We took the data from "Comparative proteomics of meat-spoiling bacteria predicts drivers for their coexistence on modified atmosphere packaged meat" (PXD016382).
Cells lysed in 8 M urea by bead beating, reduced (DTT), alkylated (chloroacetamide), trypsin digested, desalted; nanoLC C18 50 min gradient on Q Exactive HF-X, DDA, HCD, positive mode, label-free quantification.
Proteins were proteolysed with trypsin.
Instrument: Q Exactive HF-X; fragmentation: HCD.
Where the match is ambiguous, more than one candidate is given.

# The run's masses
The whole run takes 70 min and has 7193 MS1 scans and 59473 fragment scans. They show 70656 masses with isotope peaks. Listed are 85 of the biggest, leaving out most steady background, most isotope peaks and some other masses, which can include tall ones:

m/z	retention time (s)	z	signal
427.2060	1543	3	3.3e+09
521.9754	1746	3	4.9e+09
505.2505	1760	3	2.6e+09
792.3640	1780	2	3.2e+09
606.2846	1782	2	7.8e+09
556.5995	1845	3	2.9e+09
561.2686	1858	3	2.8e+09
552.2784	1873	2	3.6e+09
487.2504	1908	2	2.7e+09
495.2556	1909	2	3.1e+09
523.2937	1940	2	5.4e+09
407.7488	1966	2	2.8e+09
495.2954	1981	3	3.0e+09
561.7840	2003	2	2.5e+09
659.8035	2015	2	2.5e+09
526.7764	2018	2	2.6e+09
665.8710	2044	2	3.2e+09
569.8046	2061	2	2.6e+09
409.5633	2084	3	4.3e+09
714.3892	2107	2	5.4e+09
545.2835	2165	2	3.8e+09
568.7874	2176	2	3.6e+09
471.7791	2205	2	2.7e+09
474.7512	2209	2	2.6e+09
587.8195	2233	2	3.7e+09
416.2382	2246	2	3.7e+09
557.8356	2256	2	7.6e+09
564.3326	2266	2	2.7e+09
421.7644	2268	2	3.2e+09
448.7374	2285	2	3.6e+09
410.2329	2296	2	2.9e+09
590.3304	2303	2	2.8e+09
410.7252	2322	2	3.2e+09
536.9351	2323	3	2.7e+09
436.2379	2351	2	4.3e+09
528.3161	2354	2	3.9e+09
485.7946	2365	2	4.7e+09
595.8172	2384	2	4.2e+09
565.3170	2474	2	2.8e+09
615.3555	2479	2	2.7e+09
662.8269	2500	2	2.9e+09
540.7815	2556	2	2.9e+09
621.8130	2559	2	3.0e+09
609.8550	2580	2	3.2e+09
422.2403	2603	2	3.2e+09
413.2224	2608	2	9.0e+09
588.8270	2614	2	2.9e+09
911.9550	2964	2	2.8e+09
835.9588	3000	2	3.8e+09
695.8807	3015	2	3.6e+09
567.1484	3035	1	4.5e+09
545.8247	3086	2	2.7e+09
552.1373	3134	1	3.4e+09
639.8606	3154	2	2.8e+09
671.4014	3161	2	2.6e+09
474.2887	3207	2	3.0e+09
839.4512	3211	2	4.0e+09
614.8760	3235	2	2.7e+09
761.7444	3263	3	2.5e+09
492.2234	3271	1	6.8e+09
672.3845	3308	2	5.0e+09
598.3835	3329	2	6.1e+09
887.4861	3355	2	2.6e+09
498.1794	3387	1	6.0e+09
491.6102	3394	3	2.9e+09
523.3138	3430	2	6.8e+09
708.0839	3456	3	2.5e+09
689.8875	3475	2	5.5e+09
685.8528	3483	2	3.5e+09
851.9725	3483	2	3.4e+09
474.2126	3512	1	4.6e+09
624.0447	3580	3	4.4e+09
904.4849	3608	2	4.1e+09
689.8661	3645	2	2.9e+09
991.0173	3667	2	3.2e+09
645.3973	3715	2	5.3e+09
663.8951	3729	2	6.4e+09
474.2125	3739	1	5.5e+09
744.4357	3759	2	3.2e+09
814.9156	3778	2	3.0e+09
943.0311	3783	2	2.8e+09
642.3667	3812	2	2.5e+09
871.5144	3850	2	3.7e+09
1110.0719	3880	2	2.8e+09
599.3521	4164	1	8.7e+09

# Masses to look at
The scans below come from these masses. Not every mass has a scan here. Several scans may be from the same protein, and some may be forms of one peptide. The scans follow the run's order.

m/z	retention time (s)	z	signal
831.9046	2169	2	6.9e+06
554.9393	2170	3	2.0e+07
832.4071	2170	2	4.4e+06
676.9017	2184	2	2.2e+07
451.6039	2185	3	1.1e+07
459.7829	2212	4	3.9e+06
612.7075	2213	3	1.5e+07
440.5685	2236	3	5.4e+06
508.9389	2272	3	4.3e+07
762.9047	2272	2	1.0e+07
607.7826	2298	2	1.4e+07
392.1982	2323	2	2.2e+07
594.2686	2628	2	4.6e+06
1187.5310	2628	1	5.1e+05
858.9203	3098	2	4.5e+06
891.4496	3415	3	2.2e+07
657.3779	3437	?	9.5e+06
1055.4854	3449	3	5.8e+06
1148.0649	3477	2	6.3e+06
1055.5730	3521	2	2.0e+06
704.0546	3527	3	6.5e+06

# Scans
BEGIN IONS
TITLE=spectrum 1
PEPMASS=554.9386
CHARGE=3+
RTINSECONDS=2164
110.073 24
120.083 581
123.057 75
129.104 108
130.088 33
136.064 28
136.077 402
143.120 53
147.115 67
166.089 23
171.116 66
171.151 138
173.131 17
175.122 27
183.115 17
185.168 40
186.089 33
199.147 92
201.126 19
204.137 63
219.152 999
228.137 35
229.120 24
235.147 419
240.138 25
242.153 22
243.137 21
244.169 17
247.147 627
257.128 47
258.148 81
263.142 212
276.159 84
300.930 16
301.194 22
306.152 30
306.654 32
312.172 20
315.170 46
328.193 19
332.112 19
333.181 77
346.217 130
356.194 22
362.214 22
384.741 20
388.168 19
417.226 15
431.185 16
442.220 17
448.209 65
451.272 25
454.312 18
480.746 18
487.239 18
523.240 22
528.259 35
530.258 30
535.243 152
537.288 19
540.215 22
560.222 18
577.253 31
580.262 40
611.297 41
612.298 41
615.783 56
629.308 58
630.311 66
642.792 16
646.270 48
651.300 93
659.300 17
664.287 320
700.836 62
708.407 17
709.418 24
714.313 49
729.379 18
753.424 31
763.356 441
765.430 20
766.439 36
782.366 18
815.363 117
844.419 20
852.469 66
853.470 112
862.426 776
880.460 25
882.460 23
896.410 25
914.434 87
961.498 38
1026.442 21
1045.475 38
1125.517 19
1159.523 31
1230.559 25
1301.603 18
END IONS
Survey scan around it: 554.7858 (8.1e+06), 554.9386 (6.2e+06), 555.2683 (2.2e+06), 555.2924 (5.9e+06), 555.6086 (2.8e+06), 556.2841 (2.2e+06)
What each peak is:
m/z 110.073: Imm-H
m/z 129.104: y1-H2O
m/z 130.088: y1-NH3
m/z 136.077: Imm-Y
m/z 147.115: y1
m/z 235.147: a2
m/z 242.153: int. VAA
m/z 257.128: int. AAN
m/z 258.148: y2-H2O
m/z 263.142: b2
m/z 276.159: y2
m/z 362.214: b3
m/z 388.168: int. AANM
m/z 431.185: y4-NH3
m/z 448.209: y4
m/z 523.240: y9^2+
m/z 560.222: y5-NH3
m/z 577.253: y5
m/z 580.262: y10^2+
m/z 615.783: y11^2+
m/z 642.792: y12-NH3^2+
m/z 651.300: y12^2+
m/z 700.836: y13^2+
m/z 714.313: y6
m/z 782.366: y14^2+
m/z 815.363: y7
m/z 914.434: y8
m/z 1045.475: y9
m/z 1159.523: y10
m/z 1230.559: y11
m/z 1301.603: y12
Call: VYVAANMVTHEGDEK - confident, 98%
Source protein: U32 family peptidase (MX635_02365, A0AAW8RAI0)
Another precursor seems to contribute: FVVVESDEGK, charge 2, m/z 554.79; its peaks: y2 204.137, b2 247.147, y3 333.181, b3 346.217, y5 535.243, y6 664.287, y7 763.356, y8 862.426, y9 961.498

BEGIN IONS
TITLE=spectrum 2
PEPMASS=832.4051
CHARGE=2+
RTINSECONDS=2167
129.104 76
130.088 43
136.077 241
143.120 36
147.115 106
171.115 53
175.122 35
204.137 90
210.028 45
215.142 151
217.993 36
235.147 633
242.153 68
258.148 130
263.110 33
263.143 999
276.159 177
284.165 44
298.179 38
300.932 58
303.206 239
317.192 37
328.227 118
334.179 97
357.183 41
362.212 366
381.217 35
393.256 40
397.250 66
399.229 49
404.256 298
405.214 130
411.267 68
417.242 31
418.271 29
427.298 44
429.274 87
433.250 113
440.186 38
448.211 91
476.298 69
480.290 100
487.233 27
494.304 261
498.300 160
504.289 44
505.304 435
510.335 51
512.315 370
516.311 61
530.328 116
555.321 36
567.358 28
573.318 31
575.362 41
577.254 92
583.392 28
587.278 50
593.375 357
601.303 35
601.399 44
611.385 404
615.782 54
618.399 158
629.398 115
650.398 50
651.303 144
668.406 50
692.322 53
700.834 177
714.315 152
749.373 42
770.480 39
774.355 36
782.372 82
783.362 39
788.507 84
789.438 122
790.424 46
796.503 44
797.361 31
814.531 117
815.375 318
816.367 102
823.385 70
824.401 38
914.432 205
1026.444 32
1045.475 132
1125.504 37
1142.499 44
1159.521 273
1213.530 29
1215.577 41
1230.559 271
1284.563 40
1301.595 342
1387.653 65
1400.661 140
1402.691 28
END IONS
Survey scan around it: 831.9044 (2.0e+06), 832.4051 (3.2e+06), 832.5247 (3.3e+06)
What each peak is:
m/z 129.104: y1-H2O
m/z 130.088: y1-NH3
m/z 136.077: Imm-Y
m/z 143.120: int. VA-CO
m/z 147.115: y1
m/z 171.115: int. VA
m/z 235.147: a2
m/z 242.153: int. VAA
m/z 258.148: y2-H2O
m/z 263.143: b2
m/z 276.159: y2
m/z 334.179: int. YVA
m/z 362.212: b3
m/z 433.250: b4
m/z 448.211: y4
m/z 504.289: b5
m/z 577.254: y5
m/z 601.303: b6-NH3
m/z 615.782: y11^2+
m/z 651.303: y12^2+
m/z 692.322: y13-NH3^2+
m/z 700.834: y13^2+
m/z 714.315: y6
m/z 749.373: b7
m/z 782.372: y14^2+
m/z 823.385: prec-NH3^2+
m/z 914.432: y8
m/z 1045.475: y9
m/z 1142.499: y10-NH3
m/z 1159.521: y10
m/z 1213.530: y11-NH3
m/z 1230.559: y11
m/z 1284.563: y12-NH3
m/z 1301.595: y12
m/z 1387.653: b13
m/z 1400.661: y13
Call: VYVAANMVTHEGDEK as its M+1 isotope - confident, 99%
Source protein: U32 family peptidase (MX635_02365, A0AAW8RAI0)

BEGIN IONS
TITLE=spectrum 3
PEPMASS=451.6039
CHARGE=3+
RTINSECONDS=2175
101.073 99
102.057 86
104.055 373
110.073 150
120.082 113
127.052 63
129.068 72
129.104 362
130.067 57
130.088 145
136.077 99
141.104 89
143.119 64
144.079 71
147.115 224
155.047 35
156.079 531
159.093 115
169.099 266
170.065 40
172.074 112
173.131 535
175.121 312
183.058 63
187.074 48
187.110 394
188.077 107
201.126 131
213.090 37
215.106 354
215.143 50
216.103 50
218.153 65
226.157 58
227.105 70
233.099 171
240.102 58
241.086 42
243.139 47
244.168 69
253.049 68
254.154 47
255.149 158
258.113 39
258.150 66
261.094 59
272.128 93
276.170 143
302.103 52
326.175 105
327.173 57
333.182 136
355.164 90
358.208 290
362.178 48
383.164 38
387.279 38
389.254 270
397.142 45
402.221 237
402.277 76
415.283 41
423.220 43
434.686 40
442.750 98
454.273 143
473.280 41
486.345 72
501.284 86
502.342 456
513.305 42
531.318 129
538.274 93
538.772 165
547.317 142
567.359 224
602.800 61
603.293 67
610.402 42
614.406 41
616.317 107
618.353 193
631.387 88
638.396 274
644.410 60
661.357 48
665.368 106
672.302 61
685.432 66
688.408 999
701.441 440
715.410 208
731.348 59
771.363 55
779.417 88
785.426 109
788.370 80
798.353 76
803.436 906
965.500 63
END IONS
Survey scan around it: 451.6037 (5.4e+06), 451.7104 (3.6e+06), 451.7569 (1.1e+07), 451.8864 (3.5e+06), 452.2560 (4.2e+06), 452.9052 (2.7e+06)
What each peak is:
m/z 102.057: Imm-E
m/z 129.104: y1-H2O
m/z 130.088: y1-NH3
m/z 147.115: y1
m/z 169.099: b3-H2O^2+
m/z 226.157: b2
m/z 258.150: y2-H2O
m/z 358.208: y7^2+
m/z 454.273: b4
m/z 547.317: y5
m/z 567.359: b5
m/z 610.402: a6
m/z 618.353: y6
m/z 638.396: b6
m/z 715.410: y7
Call: KPEVLAPAGTLEK - confident, 99%
Source protein: U32 family peptidase (MX635_02365, A0AAW8RAI0)
Another precursor seems to contribute: VDGELLTR, charge 2, m/z 451.76; its peaks: y1 175.121, b2 215.106, b3 272.128, y2 276.170, y3 389.254, y4 502.342, y5 631.387, y6 688.408, y7 803.436

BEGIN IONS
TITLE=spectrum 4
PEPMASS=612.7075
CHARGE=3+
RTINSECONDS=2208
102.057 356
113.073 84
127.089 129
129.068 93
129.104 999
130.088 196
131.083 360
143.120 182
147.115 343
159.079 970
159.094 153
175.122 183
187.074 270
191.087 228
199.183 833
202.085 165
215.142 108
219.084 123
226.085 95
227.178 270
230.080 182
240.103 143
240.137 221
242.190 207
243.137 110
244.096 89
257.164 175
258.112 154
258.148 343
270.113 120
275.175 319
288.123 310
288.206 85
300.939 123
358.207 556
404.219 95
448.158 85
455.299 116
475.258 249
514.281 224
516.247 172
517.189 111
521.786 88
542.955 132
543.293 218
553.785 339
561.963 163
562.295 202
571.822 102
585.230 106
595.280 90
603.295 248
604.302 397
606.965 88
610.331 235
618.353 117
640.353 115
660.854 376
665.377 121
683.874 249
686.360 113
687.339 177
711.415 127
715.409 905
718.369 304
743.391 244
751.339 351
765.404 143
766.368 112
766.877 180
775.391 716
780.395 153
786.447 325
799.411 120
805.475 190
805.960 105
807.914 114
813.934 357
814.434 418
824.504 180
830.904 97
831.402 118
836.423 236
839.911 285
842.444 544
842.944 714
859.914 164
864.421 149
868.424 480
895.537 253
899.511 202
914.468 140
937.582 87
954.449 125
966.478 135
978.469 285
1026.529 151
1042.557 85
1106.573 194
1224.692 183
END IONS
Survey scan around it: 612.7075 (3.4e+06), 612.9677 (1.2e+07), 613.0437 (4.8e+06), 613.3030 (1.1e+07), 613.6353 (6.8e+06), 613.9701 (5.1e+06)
Relative to scan 3, the neutral mass is about 483.31 Da heavier. Recurring here: scan 3's y1, y6, y7 and y7^2+. Moved by the same mass: scan 3's b4 to 937.582 (b8 here).
What each peak is:
m/z 102.057: Imm-E
m/z 129.104: y1-H2O
m/z 130.088: y1-NH3
m/z 147.115: y1
m/z 199.183: a2
m/z 227.178: b2
m/z 258.148: y2-H2O
m/z 358.207: y7^2+
m/z 618.353: y6
m/z 715.409: y7
m/z 786.447: y8
m/z 805.475: y15^2+
m/z 937.582: b8
m/z 1224.692: y12
Call: IIEKKPEVLAPAGTLEK - probable, 90%
Source protein: U32 family peptidase (MX635_02365, A0AAW8RAI0)
Another precursor seems to contribute: TGENDTIKNLM(+15.99)EAEQK, charge 3, m/z 612.97; its peaks: b2 159.079, y2 275.175, b3 288.123, y3 404.219, y4 475.258, y5 604.302, y6 751.339, y7 864.421, y8 978.469

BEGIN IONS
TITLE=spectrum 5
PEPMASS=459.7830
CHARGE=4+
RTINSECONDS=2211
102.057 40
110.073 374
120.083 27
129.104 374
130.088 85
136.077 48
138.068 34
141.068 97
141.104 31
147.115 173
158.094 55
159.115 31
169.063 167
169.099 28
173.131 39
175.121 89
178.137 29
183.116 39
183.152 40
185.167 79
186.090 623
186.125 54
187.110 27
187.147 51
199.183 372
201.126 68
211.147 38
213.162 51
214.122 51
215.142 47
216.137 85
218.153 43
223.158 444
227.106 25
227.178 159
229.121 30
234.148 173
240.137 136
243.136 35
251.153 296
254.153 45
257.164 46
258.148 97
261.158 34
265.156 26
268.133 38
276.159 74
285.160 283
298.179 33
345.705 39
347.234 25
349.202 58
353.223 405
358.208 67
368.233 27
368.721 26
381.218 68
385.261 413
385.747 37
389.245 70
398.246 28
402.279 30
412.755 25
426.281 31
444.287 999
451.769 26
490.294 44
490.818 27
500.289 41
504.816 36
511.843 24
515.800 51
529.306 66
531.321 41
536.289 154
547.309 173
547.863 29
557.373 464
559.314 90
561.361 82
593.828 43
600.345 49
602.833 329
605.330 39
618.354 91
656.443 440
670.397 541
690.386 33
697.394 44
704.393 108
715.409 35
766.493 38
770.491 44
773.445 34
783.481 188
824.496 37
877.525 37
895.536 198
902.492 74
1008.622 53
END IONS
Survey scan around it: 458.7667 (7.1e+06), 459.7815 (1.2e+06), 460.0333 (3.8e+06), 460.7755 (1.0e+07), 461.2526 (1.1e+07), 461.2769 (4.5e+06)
The same neutral mass as scan 4, in a different charge state and at about the same time. Recurring here: that scan's b2, y1, y6, y7 and y7^2+.
What each peak is:
m/z 102.057: Imm-E
m/z 129.104: y1-H2O
m/z 130.088: y1-NH3
m/z 147.115: y1
m/z 199.183: a2
m/z 227.178: b2
m/z 234.148: b4-NH3^2+
m/z 258.148: y2-H2O
m/z 265.156: y5-H2O^2+
m/z 276.159: y2
m/z 349.202: y7-H2O^2+
m/z 358.208: y7^2+
m/z 389.245: y3
m/z 490.294: y4
m/z 529.306: y5-H2O
m/z 561.361: b10^2+
m/z 600.345: y6-H2O
m/z 618.354: y6
m/z 697.394: y7-H2O
m/z 715.409: y7
Call: IIEKKPEVLAPAGTLEK - confident, 98%
Source protein: U32 family peptidase (MX635_02365, A0AAW8RAI0)
Another precursor seems to contribute: HIGIDPIR, charge 2, m/z 460.78; its peaks: y1 175.121, b2 251.153, y3 385.261, y4 500.289, b5 536.289, y6 670.397, y7 783.481

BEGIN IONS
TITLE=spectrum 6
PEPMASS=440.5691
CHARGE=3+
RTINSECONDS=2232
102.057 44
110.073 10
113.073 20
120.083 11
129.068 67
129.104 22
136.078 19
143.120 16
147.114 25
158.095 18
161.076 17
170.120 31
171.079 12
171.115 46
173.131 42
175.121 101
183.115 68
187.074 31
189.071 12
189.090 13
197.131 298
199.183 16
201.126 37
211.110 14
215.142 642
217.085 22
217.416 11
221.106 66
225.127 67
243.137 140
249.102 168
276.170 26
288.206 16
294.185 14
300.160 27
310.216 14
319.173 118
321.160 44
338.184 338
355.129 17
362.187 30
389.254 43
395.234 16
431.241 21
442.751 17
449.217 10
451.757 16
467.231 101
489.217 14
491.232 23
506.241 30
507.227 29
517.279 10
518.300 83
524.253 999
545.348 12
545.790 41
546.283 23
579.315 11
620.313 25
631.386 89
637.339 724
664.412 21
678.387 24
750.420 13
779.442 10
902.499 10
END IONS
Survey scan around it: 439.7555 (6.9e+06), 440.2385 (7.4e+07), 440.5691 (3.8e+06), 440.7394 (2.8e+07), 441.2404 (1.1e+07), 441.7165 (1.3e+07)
What each peak is:
m/z 102.057: a1
m/z 158.095: y1-NH3
m/z 175.121: y1
m/z 201.126: a2
m/z 211.110: b2-H2O
m/z 288.206: y2
m/z 442.751: y7-H2O^2+
m/z 451.757: y7^2+
m/z 517.279: y8^2+
m/z 545.348: y4
m/z 545.790: y9^2+
m/z 902.499: y7
Call: EVGMEEVKEIR as its M+1 isotope - probable, 85%
Source protein: U32 family peptidase (MX635_02365, A0AAW8RAI0)

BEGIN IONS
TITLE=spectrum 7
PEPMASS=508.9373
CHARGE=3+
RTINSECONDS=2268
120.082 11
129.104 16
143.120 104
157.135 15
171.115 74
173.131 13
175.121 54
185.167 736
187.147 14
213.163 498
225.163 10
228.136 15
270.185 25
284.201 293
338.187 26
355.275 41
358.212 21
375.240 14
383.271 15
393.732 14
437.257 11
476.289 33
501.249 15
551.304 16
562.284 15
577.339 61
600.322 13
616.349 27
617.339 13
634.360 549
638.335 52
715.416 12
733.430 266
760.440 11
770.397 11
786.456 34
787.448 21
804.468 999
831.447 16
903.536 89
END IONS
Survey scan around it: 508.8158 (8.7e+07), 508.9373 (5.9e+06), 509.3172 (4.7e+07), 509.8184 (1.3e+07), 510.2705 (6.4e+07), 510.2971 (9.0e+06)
What each peak is:
m/z 173.131: a2
m/z 175.121: y1
m/z 338.187: b3
m/z 437.257: y3
m/z 501.249: b4
m/z 551.304: y4
m/z 600.322: b5
m/z 638.335: y5
m/z 770.397: b7-H2O
Call: SIHYVSTVSNVYR - probable, 90%
Source protein: U32 family peptidase (MX635_02365, A0AAW8RAI0)
Another precursor seems to contribute: IVAVGTTSIR, charge 2, m/z 508.82; its peaks: b2 213.163, b3 284.201, y3 375.240, b4 383.271, y4 476.289, y5 577.339, y6 634.360, y7 733.430, y8 804.468, y9 903.536

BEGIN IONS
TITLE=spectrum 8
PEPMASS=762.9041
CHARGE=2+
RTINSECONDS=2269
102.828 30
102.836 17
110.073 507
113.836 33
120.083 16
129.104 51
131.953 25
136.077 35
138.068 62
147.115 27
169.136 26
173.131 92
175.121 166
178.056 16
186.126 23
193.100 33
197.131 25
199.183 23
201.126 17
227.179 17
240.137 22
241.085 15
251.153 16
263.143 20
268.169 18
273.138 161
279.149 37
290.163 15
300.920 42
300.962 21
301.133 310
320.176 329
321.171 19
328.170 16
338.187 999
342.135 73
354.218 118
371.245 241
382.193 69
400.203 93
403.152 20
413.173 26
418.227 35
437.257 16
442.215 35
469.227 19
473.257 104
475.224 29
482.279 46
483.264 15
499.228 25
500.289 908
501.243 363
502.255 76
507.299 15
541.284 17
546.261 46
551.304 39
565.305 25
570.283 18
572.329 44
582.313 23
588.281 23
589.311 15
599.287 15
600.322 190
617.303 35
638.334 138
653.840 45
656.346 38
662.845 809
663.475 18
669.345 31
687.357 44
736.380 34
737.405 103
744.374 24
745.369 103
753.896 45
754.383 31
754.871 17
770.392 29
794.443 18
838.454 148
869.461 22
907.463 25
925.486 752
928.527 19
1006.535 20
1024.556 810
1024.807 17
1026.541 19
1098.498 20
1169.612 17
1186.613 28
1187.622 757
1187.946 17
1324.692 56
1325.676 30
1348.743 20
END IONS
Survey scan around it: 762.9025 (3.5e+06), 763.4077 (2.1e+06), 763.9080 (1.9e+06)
Same neutral mass as scan 7, at another charge and at about the same time. Shared peaks include scan 7's b3, b5, y1, y3, y4 and y5.
What each peak is:
m/z 110.073: Imm-H
m/z 136.077: Imm-Y
m/z 173.131: a2
m/z 175.121: y1
m/z 201.126: b2
m/z 251.153: int. IH
m/z 263.143: int. YV
m/z 273.138: int. HY-CO
m/z 301.133: int. HY
m/z 320.176: b3-H2O
m/z 338.187: b3
m/z 400.203: int. HYV
m/z 437.257: y3
m/z 551.304: y4
m/z 572.329: a5
m/z 582.313: b5-H2O
m/z 600.322: b5
m/z 638.334: y5
m/z 653.840: y11-H2O^2+
m/z 662.845: y11^2+
m/z 669.345: b6-H2O
m/z 687.357: b6
m/z 737.405: y6
m/z 753.896: prec-H2O^2+
m/z 770.392: b7-H2O
m/z 838.454: y7
m/z 869.461: b8-H2O
m/z 925.486: y8
m/z 1024.556: y9
m/z 1169.612: b11-H2O
m/z 1187.622: b11
m/z 1324.692: y11
Call: SIHYVSTVSNVYR - confident, 99%
Source protein: U32 family peptidase (MX635_02365, A0AAW8RAI0)

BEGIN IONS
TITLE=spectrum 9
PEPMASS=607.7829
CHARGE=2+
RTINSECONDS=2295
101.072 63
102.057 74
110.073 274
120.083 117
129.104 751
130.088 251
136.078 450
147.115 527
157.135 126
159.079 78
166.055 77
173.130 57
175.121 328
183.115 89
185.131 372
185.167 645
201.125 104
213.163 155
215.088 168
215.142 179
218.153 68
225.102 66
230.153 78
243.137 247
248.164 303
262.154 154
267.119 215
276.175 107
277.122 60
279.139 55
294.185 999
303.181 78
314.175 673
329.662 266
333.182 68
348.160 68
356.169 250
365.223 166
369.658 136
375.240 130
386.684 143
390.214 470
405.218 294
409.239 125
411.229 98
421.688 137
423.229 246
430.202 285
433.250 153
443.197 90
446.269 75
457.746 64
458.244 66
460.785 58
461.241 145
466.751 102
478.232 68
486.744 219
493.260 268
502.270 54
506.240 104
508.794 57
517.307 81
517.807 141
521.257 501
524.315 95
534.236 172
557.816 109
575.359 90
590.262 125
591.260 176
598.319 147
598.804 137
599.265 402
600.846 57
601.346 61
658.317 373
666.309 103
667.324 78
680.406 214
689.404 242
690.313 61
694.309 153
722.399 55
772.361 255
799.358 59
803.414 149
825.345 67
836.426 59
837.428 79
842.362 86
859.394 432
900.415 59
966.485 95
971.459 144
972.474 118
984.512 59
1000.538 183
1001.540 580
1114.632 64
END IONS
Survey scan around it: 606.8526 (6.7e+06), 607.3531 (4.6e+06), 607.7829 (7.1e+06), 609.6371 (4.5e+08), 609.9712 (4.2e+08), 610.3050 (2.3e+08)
What each peak is:
m/z 101.072: Imm-Q
m/z 110.073: Imm-H
m/z 175.121: y1
m/z 215.088: a2
m/z 303.181: y2
m/z 329.662: y5^2+
m/z 356.169: b3
m/z 386.684: y6^2+
m/z 390.214: y3
m/z 421.688: y7-NH3^2+
m/z 430.202: y7^2+
m/z 443.197: b4
m/z 478.232: y8-NH3^2+
m/z 486.744: y8^2+
m/z 521.257: y4
m/z 599.265: prec-NH3^2+
m/z 658.317: y5
m/z 666.309: a6
m/z 694.309: b6
m/z 772.361: y6
m/z 825.345: b7
m/z 842.362: y7-NH3
m/z 859.394: y7
m/z 972.474: y8
Call: C(+39.99)VLSNHMSQR - likely, 75%
Source protein: U32 family peptidase (MX635_02365, A0AAW8RAI0), if the peptide is right

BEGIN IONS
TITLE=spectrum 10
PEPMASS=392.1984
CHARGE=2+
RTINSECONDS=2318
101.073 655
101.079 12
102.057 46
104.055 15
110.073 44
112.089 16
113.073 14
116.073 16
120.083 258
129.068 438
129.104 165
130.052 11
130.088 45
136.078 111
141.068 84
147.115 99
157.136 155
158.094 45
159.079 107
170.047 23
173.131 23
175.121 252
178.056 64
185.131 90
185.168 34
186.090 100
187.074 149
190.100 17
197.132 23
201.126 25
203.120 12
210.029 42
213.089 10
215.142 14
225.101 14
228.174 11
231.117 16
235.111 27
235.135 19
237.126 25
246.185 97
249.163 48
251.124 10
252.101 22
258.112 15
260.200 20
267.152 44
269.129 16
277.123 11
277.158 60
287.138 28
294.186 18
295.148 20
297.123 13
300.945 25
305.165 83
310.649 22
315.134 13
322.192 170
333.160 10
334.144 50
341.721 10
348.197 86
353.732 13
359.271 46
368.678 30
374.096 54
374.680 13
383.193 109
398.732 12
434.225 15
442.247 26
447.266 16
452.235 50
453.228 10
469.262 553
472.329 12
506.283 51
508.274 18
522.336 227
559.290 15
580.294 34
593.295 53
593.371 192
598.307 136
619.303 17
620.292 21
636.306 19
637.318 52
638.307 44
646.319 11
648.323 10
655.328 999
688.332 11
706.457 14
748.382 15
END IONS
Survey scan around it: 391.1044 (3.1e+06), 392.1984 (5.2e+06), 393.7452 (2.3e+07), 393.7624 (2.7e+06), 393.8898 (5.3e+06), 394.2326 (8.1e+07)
What each peak is:
m/z 101.073: a2
m/z 102.057: Imm-E
m/z 112.089: Imm-R-NH3
m/z 120.083: Imm-F
m/z 129.068: b2
m/z 158.094: a3
m/z 159.079: int. GE-CO
m/z 175.121: y1
m/z 186.090: b3
m/z 187.074: int. GE
m/z 258.112: int. AGE
m/z 267.152: int. FF-CO
m/z 277.123: int. EF
m/z 287.138: a4
m/z 295.148: int. FF
m/z 297.123: b4-H2O
m/z 305.165: y2-NH3
m/z 315.134: b4
m/z 322.192: y2
m/z 334.144: int. GEF
m/z 383.193: prec-H2O^2+
m/z 452.235: y3-NH3
m/z 469.262: y3
m/z 580.294: y4-H2O
m/z 598.307: y4
m/z 637.318: y5-H2O
m/z 638.307: y5-NH3
m/z 655.328: y5
Call: GAGEFFR - confident, 99%
Source protein: U32 family peptidase (MX635_02365, A0AAW8RAI0)

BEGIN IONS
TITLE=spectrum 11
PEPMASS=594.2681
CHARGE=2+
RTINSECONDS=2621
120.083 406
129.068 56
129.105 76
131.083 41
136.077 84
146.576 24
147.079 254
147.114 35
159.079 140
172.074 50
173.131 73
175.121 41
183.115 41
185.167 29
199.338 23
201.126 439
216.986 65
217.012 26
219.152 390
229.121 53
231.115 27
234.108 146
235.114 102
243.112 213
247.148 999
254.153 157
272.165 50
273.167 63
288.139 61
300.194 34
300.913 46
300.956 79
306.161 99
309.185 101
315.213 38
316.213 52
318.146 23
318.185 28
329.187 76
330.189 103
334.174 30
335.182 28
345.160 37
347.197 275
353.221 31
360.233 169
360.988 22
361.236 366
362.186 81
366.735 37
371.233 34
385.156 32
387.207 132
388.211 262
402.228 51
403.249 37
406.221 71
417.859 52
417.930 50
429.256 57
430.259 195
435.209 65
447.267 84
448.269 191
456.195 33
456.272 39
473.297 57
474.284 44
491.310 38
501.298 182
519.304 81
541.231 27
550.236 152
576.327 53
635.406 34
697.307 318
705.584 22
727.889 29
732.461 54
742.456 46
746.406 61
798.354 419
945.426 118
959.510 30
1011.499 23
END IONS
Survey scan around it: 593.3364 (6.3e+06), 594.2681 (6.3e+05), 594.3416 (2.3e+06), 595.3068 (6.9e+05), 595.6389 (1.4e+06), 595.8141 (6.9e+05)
What each peak is:
m/z 120.083: Imm-F
m/z 129.068: b2
m/z 175.121: y1
m/z 243.112: b3
m/z 306.161: y2
m/z 435.209: y3
m/z 550.236: y4
m/z 697.307: y5
m/z 798.354: y6
m/z 945.426: y7
Call: AGNFTFDEMR - confident, 99%
Source protein: U32 family peptidase (MX635_02365, A0AAW8RAI0)

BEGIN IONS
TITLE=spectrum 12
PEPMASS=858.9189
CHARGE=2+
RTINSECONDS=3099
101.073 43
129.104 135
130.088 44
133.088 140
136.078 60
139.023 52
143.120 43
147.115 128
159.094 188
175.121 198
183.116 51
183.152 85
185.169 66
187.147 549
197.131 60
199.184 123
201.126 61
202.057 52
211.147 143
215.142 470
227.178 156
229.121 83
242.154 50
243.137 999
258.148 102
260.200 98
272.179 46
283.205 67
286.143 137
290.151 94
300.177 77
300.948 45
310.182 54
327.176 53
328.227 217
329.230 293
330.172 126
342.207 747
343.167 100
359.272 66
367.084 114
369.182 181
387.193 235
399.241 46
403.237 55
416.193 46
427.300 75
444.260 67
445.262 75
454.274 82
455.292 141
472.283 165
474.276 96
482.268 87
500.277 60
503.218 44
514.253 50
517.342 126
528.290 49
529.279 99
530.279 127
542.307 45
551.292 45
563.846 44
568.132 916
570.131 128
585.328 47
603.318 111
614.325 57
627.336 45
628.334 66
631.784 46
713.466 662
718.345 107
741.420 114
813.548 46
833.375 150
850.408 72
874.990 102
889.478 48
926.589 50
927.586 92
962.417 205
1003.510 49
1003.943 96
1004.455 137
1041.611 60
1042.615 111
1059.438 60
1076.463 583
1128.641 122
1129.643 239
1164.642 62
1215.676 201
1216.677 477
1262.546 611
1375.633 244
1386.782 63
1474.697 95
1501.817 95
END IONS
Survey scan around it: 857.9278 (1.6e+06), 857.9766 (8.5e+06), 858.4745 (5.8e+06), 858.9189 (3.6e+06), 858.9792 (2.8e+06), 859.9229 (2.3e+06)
What each peak is:
m/z 159.094: Imm-W
m/z 175.121: y1
m/z 215.142: a2
m/z 243.137: b2
m/z 290.151: y2
m/z 342.207: b3
m/z 403.237: y3
m/z 427.300: a4
m/z 455.292: b4
m/z 474.276: y4
m/z 528.290: int. EVLW
m/z 603.318: y5
m/z 718.345: y6
m/z 833.375: y7
m/z 850.408: prec-NH3^2+
m/z 962.417: y8
m/z 1059.438: y9-NH3
m/z 1076.463: y9
m/z 1262.546: y10
m/z 1375.633: y11
m/z 1474.697: y12
Call: IEVLWNEDDEAIDR - confident, 99%
Source protein: U32 family peptidase (MX635_02365, A0AAW8RAI0)

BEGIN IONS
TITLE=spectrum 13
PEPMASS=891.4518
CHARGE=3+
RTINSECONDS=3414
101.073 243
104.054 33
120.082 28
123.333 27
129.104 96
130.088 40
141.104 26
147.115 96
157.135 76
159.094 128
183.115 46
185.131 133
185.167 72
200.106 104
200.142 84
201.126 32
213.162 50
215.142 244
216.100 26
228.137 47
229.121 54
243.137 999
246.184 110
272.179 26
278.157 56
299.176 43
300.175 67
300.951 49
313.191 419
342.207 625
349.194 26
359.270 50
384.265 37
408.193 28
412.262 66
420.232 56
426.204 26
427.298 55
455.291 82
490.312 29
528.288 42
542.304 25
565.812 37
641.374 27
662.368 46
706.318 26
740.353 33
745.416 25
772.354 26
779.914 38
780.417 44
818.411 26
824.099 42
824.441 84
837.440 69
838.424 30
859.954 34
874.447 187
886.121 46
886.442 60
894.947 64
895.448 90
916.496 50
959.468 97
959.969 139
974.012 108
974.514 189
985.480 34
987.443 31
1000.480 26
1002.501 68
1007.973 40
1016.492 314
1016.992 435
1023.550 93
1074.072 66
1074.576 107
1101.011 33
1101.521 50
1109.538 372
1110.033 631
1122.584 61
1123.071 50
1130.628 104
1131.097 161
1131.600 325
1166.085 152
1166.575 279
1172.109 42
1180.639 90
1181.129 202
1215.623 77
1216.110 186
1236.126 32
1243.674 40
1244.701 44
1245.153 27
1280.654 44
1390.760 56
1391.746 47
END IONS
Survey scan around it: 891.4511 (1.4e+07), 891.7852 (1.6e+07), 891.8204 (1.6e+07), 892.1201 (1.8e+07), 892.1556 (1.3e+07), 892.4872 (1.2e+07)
Against scan 12, the neutral mass is about 955.51 Da heavier. Shared peaks include scan 12's b2, b3 and b4. Shifted by that mass: scan 12's y1 to 1130.628 (y10 here).
What each peak is:
m/z 104.054: Imm-M
m/z 129.104: y1-H2O
m/z 130.088: y1-NH3
m/z 147.115: y1
m/z 159.094: Imm-W
m/z 215.142: a2
m/z 243.137: b2
m/z 246.184: y2
m/z 342.207: b3
m/z 359.270: y3
m/z 427.298: a4
m/z 455.291: b4
m/z 490.312: y4
m/z 528.288: int. EVLW
m/z 641.374: b5
m/z 779.914: y14^2+
m/z 780.417: y14^2+ isotope
m/z 837.440: y15^2+
m/z 886.442: y16-NH3^2+
m/z 894.947: y16^2+
m/z 895.448: y16^2+ isotope
m/z 959.468: y17^2+
m/z 959.969: y17^2+ isotope
m/z 1007.973: y18-NH3^2+
m/z 1016.492: y18^2+
m/z 1016.992: y18^2+ isotope
m/z 1101.011: y19-NH3^2+
m/z 1101.521: y19-NH3^2+ isotope
m/z 1109.538: y19^2+
m/z 1110.033: y19^2+ isotope
m/z 1130.628: y10
m/z 1166.085: y20^2+
Call: IEVLWNEDDEAIDRAPNAMMIVK - confident, 99%
Source protein: U32 family peptidase (MX635_02365, A0AAW8RAI0)

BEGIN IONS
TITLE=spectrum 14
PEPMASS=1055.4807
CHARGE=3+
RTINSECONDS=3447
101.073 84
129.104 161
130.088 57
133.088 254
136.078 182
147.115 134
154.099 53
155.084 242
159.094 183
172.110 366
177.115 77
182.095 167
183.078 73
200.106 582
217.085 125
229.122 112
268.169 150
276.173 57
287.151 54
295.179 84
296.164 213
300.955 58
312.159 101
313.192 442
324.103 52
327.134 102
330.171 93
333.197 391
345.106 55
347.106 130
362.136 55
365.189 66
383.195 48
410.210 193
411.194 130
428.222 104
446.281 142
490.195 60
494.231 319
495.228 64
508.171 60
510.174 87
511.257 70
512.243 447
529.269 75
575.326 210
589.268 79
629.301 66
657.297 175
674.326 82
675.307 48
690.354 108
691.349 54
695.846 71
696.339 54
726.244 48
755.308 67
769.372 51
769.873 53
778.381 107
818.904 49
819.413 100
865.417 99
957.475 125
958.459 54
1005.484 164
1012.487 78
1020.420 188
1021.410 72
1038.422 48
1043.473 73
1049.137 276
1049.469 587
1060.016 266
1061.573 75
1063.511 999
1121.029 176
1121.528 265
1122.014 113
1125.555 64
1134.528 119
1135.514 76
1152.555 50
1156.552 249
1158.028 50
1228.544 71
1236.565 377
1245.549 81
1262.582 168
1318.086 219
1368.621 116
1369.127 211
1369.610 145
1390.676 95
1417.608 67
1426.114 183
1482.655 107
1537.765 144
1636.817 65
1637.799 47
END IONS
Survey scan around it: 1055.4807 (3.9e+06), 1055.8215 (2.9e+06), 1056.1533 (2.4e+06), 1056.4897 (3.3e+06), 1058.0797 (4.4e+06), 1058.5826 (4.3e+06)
What each peak is:
m/z 101.073: a1
m/z 129.104: y1-H2O
m/z 130.088: y1-NH3
m/z 136.078: Imm-Y
m/z 147.115: y1
m/z 159.094: Imm-W
m/z 172.110: a2
m/z 182.095: b2-H2O
m/z 183.078: b2-NH3
m/z 200.106: b2
m/z 217.085: int. DT
m/z 229.122: int. ID
m/z 276.173: int. FK
m/z 295.179: b3-H2O
m/z 296.164: b3-NH3
m/z 312.159: int. IDT-H2O
m/z 313.192: b3
m/z 324.103: int. YC(+57.02)
m/z 327.134: int. PDN
m/z 330.171: int. IDT
m/z 333.197: y2
m/z 347.106: int. C(+57.02)AD
m/z 410.210: b4-H2O
m/z 411.194: b4-NH3
m/z 428.222: b4
m/z 446.281: y3
m/z 494.231: y7-H2O^2+
m/z 510.174: int. YC(+57.02)AD
m/z 511.257: b5-H2O
m/z 512.243: b5-NH3
m/z 529.269: b5
m/z 575.326: y4
m/z 589.268: int. PDNYV
m/z 674.326: b6-H2O
m/z 675.307: b6-NH3
m/z 690.354: y5
m/z 695.846: y10^2+
m/z 769.372: y11^2+
m/z 769.873: y11^2+ isotope
m/z 818.904: y12^2+
m/z 819.413: y6
m/z 957.475: y14^2+
m/z 1005.484: y7
m/z 1020.420: b9-H2O
m/z 1021.410: b9-NH3
m/z 1038.422: b9
m/z 1049.137: prec-H2O^3+
m/z 1049.469: prec-NH3^3+
m/z 1063.511: y16^2+
m/z 1121.029: y17^2+
m/z 1121.528: y17^2+ isotope
m/z 1134.528: y8
m/z 1156.552: y18^2+
m/z 1228.544: b20-H2O^2+
m/z 1236.565: y19^2+
m/z 1245.549: y9-NH3
m/z 1262.582: y9
m/z 1318.086: y20^2+
m/z 1368.621: y21^2+
m/z 1369.127: y21^2+ isotope
m/z 1390.676: y10
m/z 1417.608: y22-NH3^2+
m/z 1426.114: y22^2+
m/z 1482.655: y23^2+
m/z 1537.765: y11
m/z 1636.817: y12
Call: QAIDTYC(+57.02)ADPDNYVFKQEWEDELWK as its M+1 isotope - confident, 99%
Source protein: U32 family peptidase (MX635_02365, A0AAW8RAI0)

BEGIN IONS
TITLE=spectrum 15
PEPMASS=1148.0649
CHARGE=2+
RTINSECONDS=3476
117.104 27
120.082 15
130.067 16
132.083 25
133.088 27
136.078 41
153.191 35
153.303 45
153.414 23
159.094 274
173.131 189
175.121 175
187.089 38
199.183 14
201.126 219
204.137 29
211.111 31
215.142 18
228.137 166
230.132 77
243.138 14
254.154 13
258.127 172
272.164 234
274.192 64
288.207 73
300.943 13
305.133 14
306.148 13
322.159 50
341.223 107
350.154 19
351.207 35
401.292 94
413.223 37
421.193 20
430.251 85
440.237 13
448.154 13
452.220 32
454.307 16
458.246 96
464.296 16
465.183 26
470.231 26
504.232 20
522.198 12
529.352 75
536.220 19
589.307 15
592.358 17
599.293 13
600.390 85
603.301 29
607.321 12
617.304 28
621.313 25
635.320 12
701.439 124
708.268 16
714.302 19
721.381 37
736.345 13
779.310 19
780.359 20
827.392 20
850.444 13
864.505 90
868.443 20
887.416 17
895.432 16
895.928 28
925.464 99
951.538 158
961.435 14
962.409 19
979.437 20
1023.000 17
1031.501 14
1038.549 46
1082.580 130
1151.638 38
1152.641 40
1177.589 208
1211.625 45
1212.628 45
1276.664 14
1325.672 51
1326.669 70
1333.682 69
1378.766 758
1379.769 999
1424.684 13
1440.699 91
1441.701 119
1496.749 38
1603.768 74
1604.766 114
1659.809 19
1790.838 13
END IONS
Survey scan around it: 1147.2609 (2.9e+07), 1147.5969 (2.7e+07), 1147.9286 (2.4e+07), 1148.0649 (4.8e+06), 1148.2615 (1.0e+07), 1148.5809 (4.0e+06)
What each peak is:
m/z 120.082: Imm-F
m/z 136.078: Imm-Y
m/z 204.137: y2
m/z 215.142: a2
m/z 243.138: b2
m/z 351.207: y3
m/z 464.296: y4
m/z 470.231: b5-H2O
m/z 589.307: y10^2+
m/z 592.358: y5
m/z 607.321: a6
m/z 617.304: b6-H2O
m/z 635.320: b6
m/z 780.359: b7-H2O
m/z 850.444: y7
m/z 895.432: y15-NH3^2+
m/z 895.928: y15-NH3^2+ isotope
m/z 961.435: b8
m/z 1177.589: y10
m/z 1276.664: y11
m/z 1333.682: y12
m/z 1496.749: y13
m/z 1659.809: y14
Call: ELSTGFYYGVPTEEEQLFGK as its M+1 isotope - probable, 90%
Source protein: a variant or close relative of U32 family peptidase (MX635_02365, A0AAW8RAI0)

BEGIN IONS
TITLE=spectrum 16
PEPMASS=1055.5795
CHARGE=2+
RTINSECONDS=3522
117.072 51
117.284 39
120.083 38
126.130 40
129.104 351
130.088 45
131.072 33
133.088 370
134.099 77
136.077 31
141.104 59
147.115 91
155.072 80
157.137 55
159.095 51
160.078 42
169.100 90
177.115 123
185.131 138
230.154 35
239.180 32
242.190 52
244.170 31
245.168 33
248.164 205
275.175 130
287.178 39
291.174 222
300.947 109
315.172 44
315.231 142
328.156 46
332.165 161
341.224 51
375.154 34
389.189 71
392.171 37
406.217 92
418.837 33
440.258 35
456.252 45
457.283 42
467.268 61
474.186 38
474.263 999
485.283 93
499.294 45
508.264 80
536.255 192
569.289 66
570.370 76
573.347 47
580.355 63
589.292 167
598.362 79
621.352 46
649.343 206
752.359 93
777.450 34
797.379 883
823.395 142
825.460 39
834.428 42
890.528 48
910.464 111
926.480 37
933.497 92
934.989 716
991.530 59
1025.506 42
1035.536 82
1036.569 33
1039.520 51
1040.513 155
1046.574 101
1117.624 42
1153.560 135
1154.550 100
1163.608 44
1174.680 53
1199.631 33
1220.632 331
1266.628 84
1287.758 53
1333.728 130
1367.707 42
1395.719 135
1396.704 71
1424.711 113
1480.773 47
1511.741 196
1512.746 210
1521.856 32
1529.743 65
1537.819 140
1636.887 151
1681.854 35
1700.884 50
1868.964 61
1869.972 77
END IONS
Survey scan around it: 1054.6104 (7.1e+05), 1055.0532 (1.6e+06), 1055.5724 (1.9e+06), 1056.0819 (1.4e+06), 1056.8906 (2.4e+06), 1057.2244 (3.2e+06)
What each peak is:
m/z 120.083: Imm-F
m/z 129.104: y1-H2O
m/z 130.088: y1-NH3
m/z 136.077: Imm-Y
m/z 147.115: y1
m/z 230.154: y2-H2O
m/z 242.190: b2
m/z 248.164: y2
m/z 328.156: int. PET
m/z 332.165: int. PAY
m/z 341.224: int. QVL
m/z 389.189: int. PAYG
m/z 456.252: y4-H2O
m/z 474.263: y4
m/z 536.255: int. PAYGF
m/z 573.347: b5
m/z 589.292: y5
m/z 649.343: int. PAYGFI
m/z 752.359: y6
m/z 823.395: y7
m/z 890.528: b8
m/z 926.480: y17-NH3^2+
m/z 934.989: y17^2+
m/z 991.530: y18^2+
m/z 1046.574: prec-H2O^2+
m/z 1163.608: y10
m/z 1174.680: b11
m/z 1220.632: y11
m/z 1287.758: b12
m/z 1333.728: y12
m/z 1480.773: y13
m/z 1521.856: b14
m/z 1537.819: y14
m/z 1636.887: b15
m/z 1700.884: y15
m/z 1868.964: y17
m/z 1869.972: y17 isotope
Call: KIPAYGFIGQVLAYDPETK - confident, 99%
Source protein: U32 family peptidase (MX635_02365, A0AAW8RAI0)

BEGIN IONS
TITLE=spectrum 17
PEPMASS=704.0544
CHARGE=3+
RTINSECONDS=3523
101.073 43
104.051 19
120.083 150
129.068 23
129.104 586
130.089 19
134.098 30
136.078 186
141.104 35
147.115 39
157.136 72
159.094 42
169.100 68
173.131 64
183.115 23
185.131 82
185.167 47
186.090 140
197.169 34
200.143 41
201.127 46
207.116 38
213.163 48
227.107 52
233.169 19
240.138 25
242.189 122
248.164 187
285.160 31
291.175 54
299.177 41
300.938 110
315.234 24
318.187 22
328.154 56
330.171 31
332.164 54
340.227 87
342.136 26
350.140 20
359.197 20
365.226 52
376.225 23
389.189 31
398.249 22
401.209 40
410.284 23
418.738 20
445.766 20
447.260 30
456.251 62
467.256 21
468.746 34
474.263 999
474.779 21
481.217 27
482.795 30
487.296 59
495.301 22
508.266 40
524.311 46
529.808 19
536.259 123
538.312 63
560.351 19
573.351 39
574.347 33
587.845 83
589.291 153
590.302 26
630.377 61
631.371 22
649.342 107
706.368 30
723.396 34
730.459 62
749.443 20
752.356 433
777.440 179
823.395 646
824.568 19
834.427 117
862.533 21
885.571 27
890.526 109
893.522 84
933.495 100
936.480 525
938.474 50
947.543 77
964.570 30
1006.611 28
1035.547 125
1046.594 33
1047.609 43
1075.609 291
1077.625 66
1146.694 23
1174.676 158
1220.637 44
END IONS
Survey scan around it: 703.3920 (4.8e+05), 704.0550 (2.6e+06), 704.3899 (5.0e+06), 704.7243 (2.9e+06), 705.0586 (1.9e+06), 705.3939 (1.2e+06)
The same neutral mass as scan 16, in a different charge state and at about the same time. The peaks in common include scan 16's b11, y1, y2, y4, y5, y6, y7 and y11.
What each peak is:
m/z 101.073: Imm-Q
m/z 120.083: Imm-F
m/z 129.104: y1-H2O
m/z 130.089: y1-NH3
m/z 136.078: Imm-Y
m/z 141.104: int. PA-CO
m/z 147.115: y1
m/z 157.136: int. LA-CO
m/z 169.100: int. PA
m/z 185.131: int. LA
m/z 185.167: int. VL-CO
m/z 186.090: int. GQ
m/z 213.163: int. VL
m/z 227.107: int. PE
m/z 242.189: b2
m/z 248.164: y2
m/z 285.160: int. GQV
m/z 299.177: int. IGQ
m/z 318.187: int. GFI
m/z 328.154: int. PET
m/z 332.164: int. PAY
m/z 342.136: int. DPE
m/z 350.140: int. AYD
m/z 359.197: y3-H2O
m/z 389.189: int. PAYG
m/z 410.284: b4
m/z 445.766: b8^2+
m/z 456.251: y4-H2O
m/z 468.746: y8^2+
m/z 474.263: y4
m/z 536.259: int. PAYGF
m/z 538.312: b10^2+
m/z 573.351: b5
m/z 587.845: b11^2+
m/z 589.291: y5
m/z 649.342: int. PAYGFI
m/z 749.443: a7
m/z 752.356: y6
m/z 777.440: b7
m/z 823.395: y7
m/z 862.533: a8
m/z 890.526: b8
m/z 936.480: y8
m/z 947.543: b9
m/z 1035.547: y9
m/z 1047.609: a10
m/z 1075.609: b10
m/z 1174.676: b11
m/z 1220.637: y11
Call: KIPAYGFIGQVLAYDPETK - confident, 99%
Source protein: U32 family peptidase (MX635_02365, A0AAW8RAI0)
Another precursor seems to contribute: SLEALYGILATQK, charge 2, m/z 703.91; its peaks: b2 201.127, b3 330.171, y3 376.225, b4 401.209, y4 447.260, y5 560.351, y7 730.459, y8 893.522, y9 1006.611

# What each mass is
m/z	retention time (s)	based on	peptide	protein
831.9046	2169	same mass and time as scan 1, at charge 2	VYVAANMVTHEGDEK	U32 family peptidase (A0AAW8RAI0)
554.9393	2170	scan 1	VYVAANMVTHEGDEK	U32 family peptidase (A0AAW8RAI0)
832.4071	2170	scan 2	VYVAANMVTHEGDEK as its M+1 isotope	U32 family peptidase (A0AAW8RAI0)
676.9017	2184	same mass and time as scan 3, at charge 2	KPEVLAPAGTLEK	U32 family peptidase (A0AAW8RAI0)
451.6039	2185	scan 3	KPEVLAPAGTLEK	U32 family peptidase (A0AAW8RAI0)
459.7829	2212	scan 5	IIEKKPEVLAPAGTLEK	U32 family peptidase (A0AAW8RAI0)
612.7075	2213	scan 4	IIEKKPEVLAPAGTLEK	U32 family peptidase (A0AAW8RAI0)
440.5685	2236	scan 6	EVGMEEVKEIR as its M+1 isotope	U32 family peptidase (A0AAW8RAI0)
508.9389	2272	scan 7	SIHYVSTVSNVYR	U32 family peptidase (A0AAW8RAI0)
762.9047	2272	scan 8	SIHYVSTVSNVYR	U32 family peptidase (A0AAW8RAI0)
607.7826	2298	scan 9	C(+39.99)VLSNHMSQR (uncertain)	U32 family peptidase (A0AAW8RAI0), if the peptide is right
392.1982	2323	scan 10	GAGEFFR	U32 family peptidase (A0AAW8RAI0)
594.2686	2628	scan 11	AGNFTFDEMR	U32 family peptidase (A0AAW8RAI0)
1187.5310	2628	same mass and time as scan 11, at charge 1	AGNFTFDEMR	U32 family peptidase (A0AAW8RAI0)
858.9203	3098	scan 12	IEVLWNEDDEAIDR	U32 family peptidase (A0AAW8RAI0)
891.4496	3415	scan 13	IEVLWNEDDEAIDRAPNAMMIVK	U32 family peptidase (A0AAW8RAI0)
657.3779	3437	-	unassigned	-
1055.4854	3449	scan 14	QAIDTYC(+57.02)ADPDNYVFKQEWEDELWK as its M+1 isotope	U32 family peptidase (A0AAW8RAI0)
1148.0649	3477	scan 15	ELSTGFYYGVPTEEEQLFGK as its M+1 isotope	a variant or close relative of U32 family peptidase (A0AAW8RAI0)
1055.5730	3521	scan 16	KIPAYGFIGQVLAYDPETK	U32 family peptidase (A0AAW8RAI0)
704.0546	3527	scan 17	KIPAYGFIGQVLAYDPETK	U32 family peptidase (A0AAW8RAI0)

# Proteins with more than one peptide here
- Scans 1, 2, 3, 4, 5, 6, 7, 8, 10, 11, 12, 13, 14, 15, 16 and 17: 12 peptides of U32 family peptidase (MX635_02365, A0AAW8RAI0) or of its close relatives. Scan 9 may belong here too.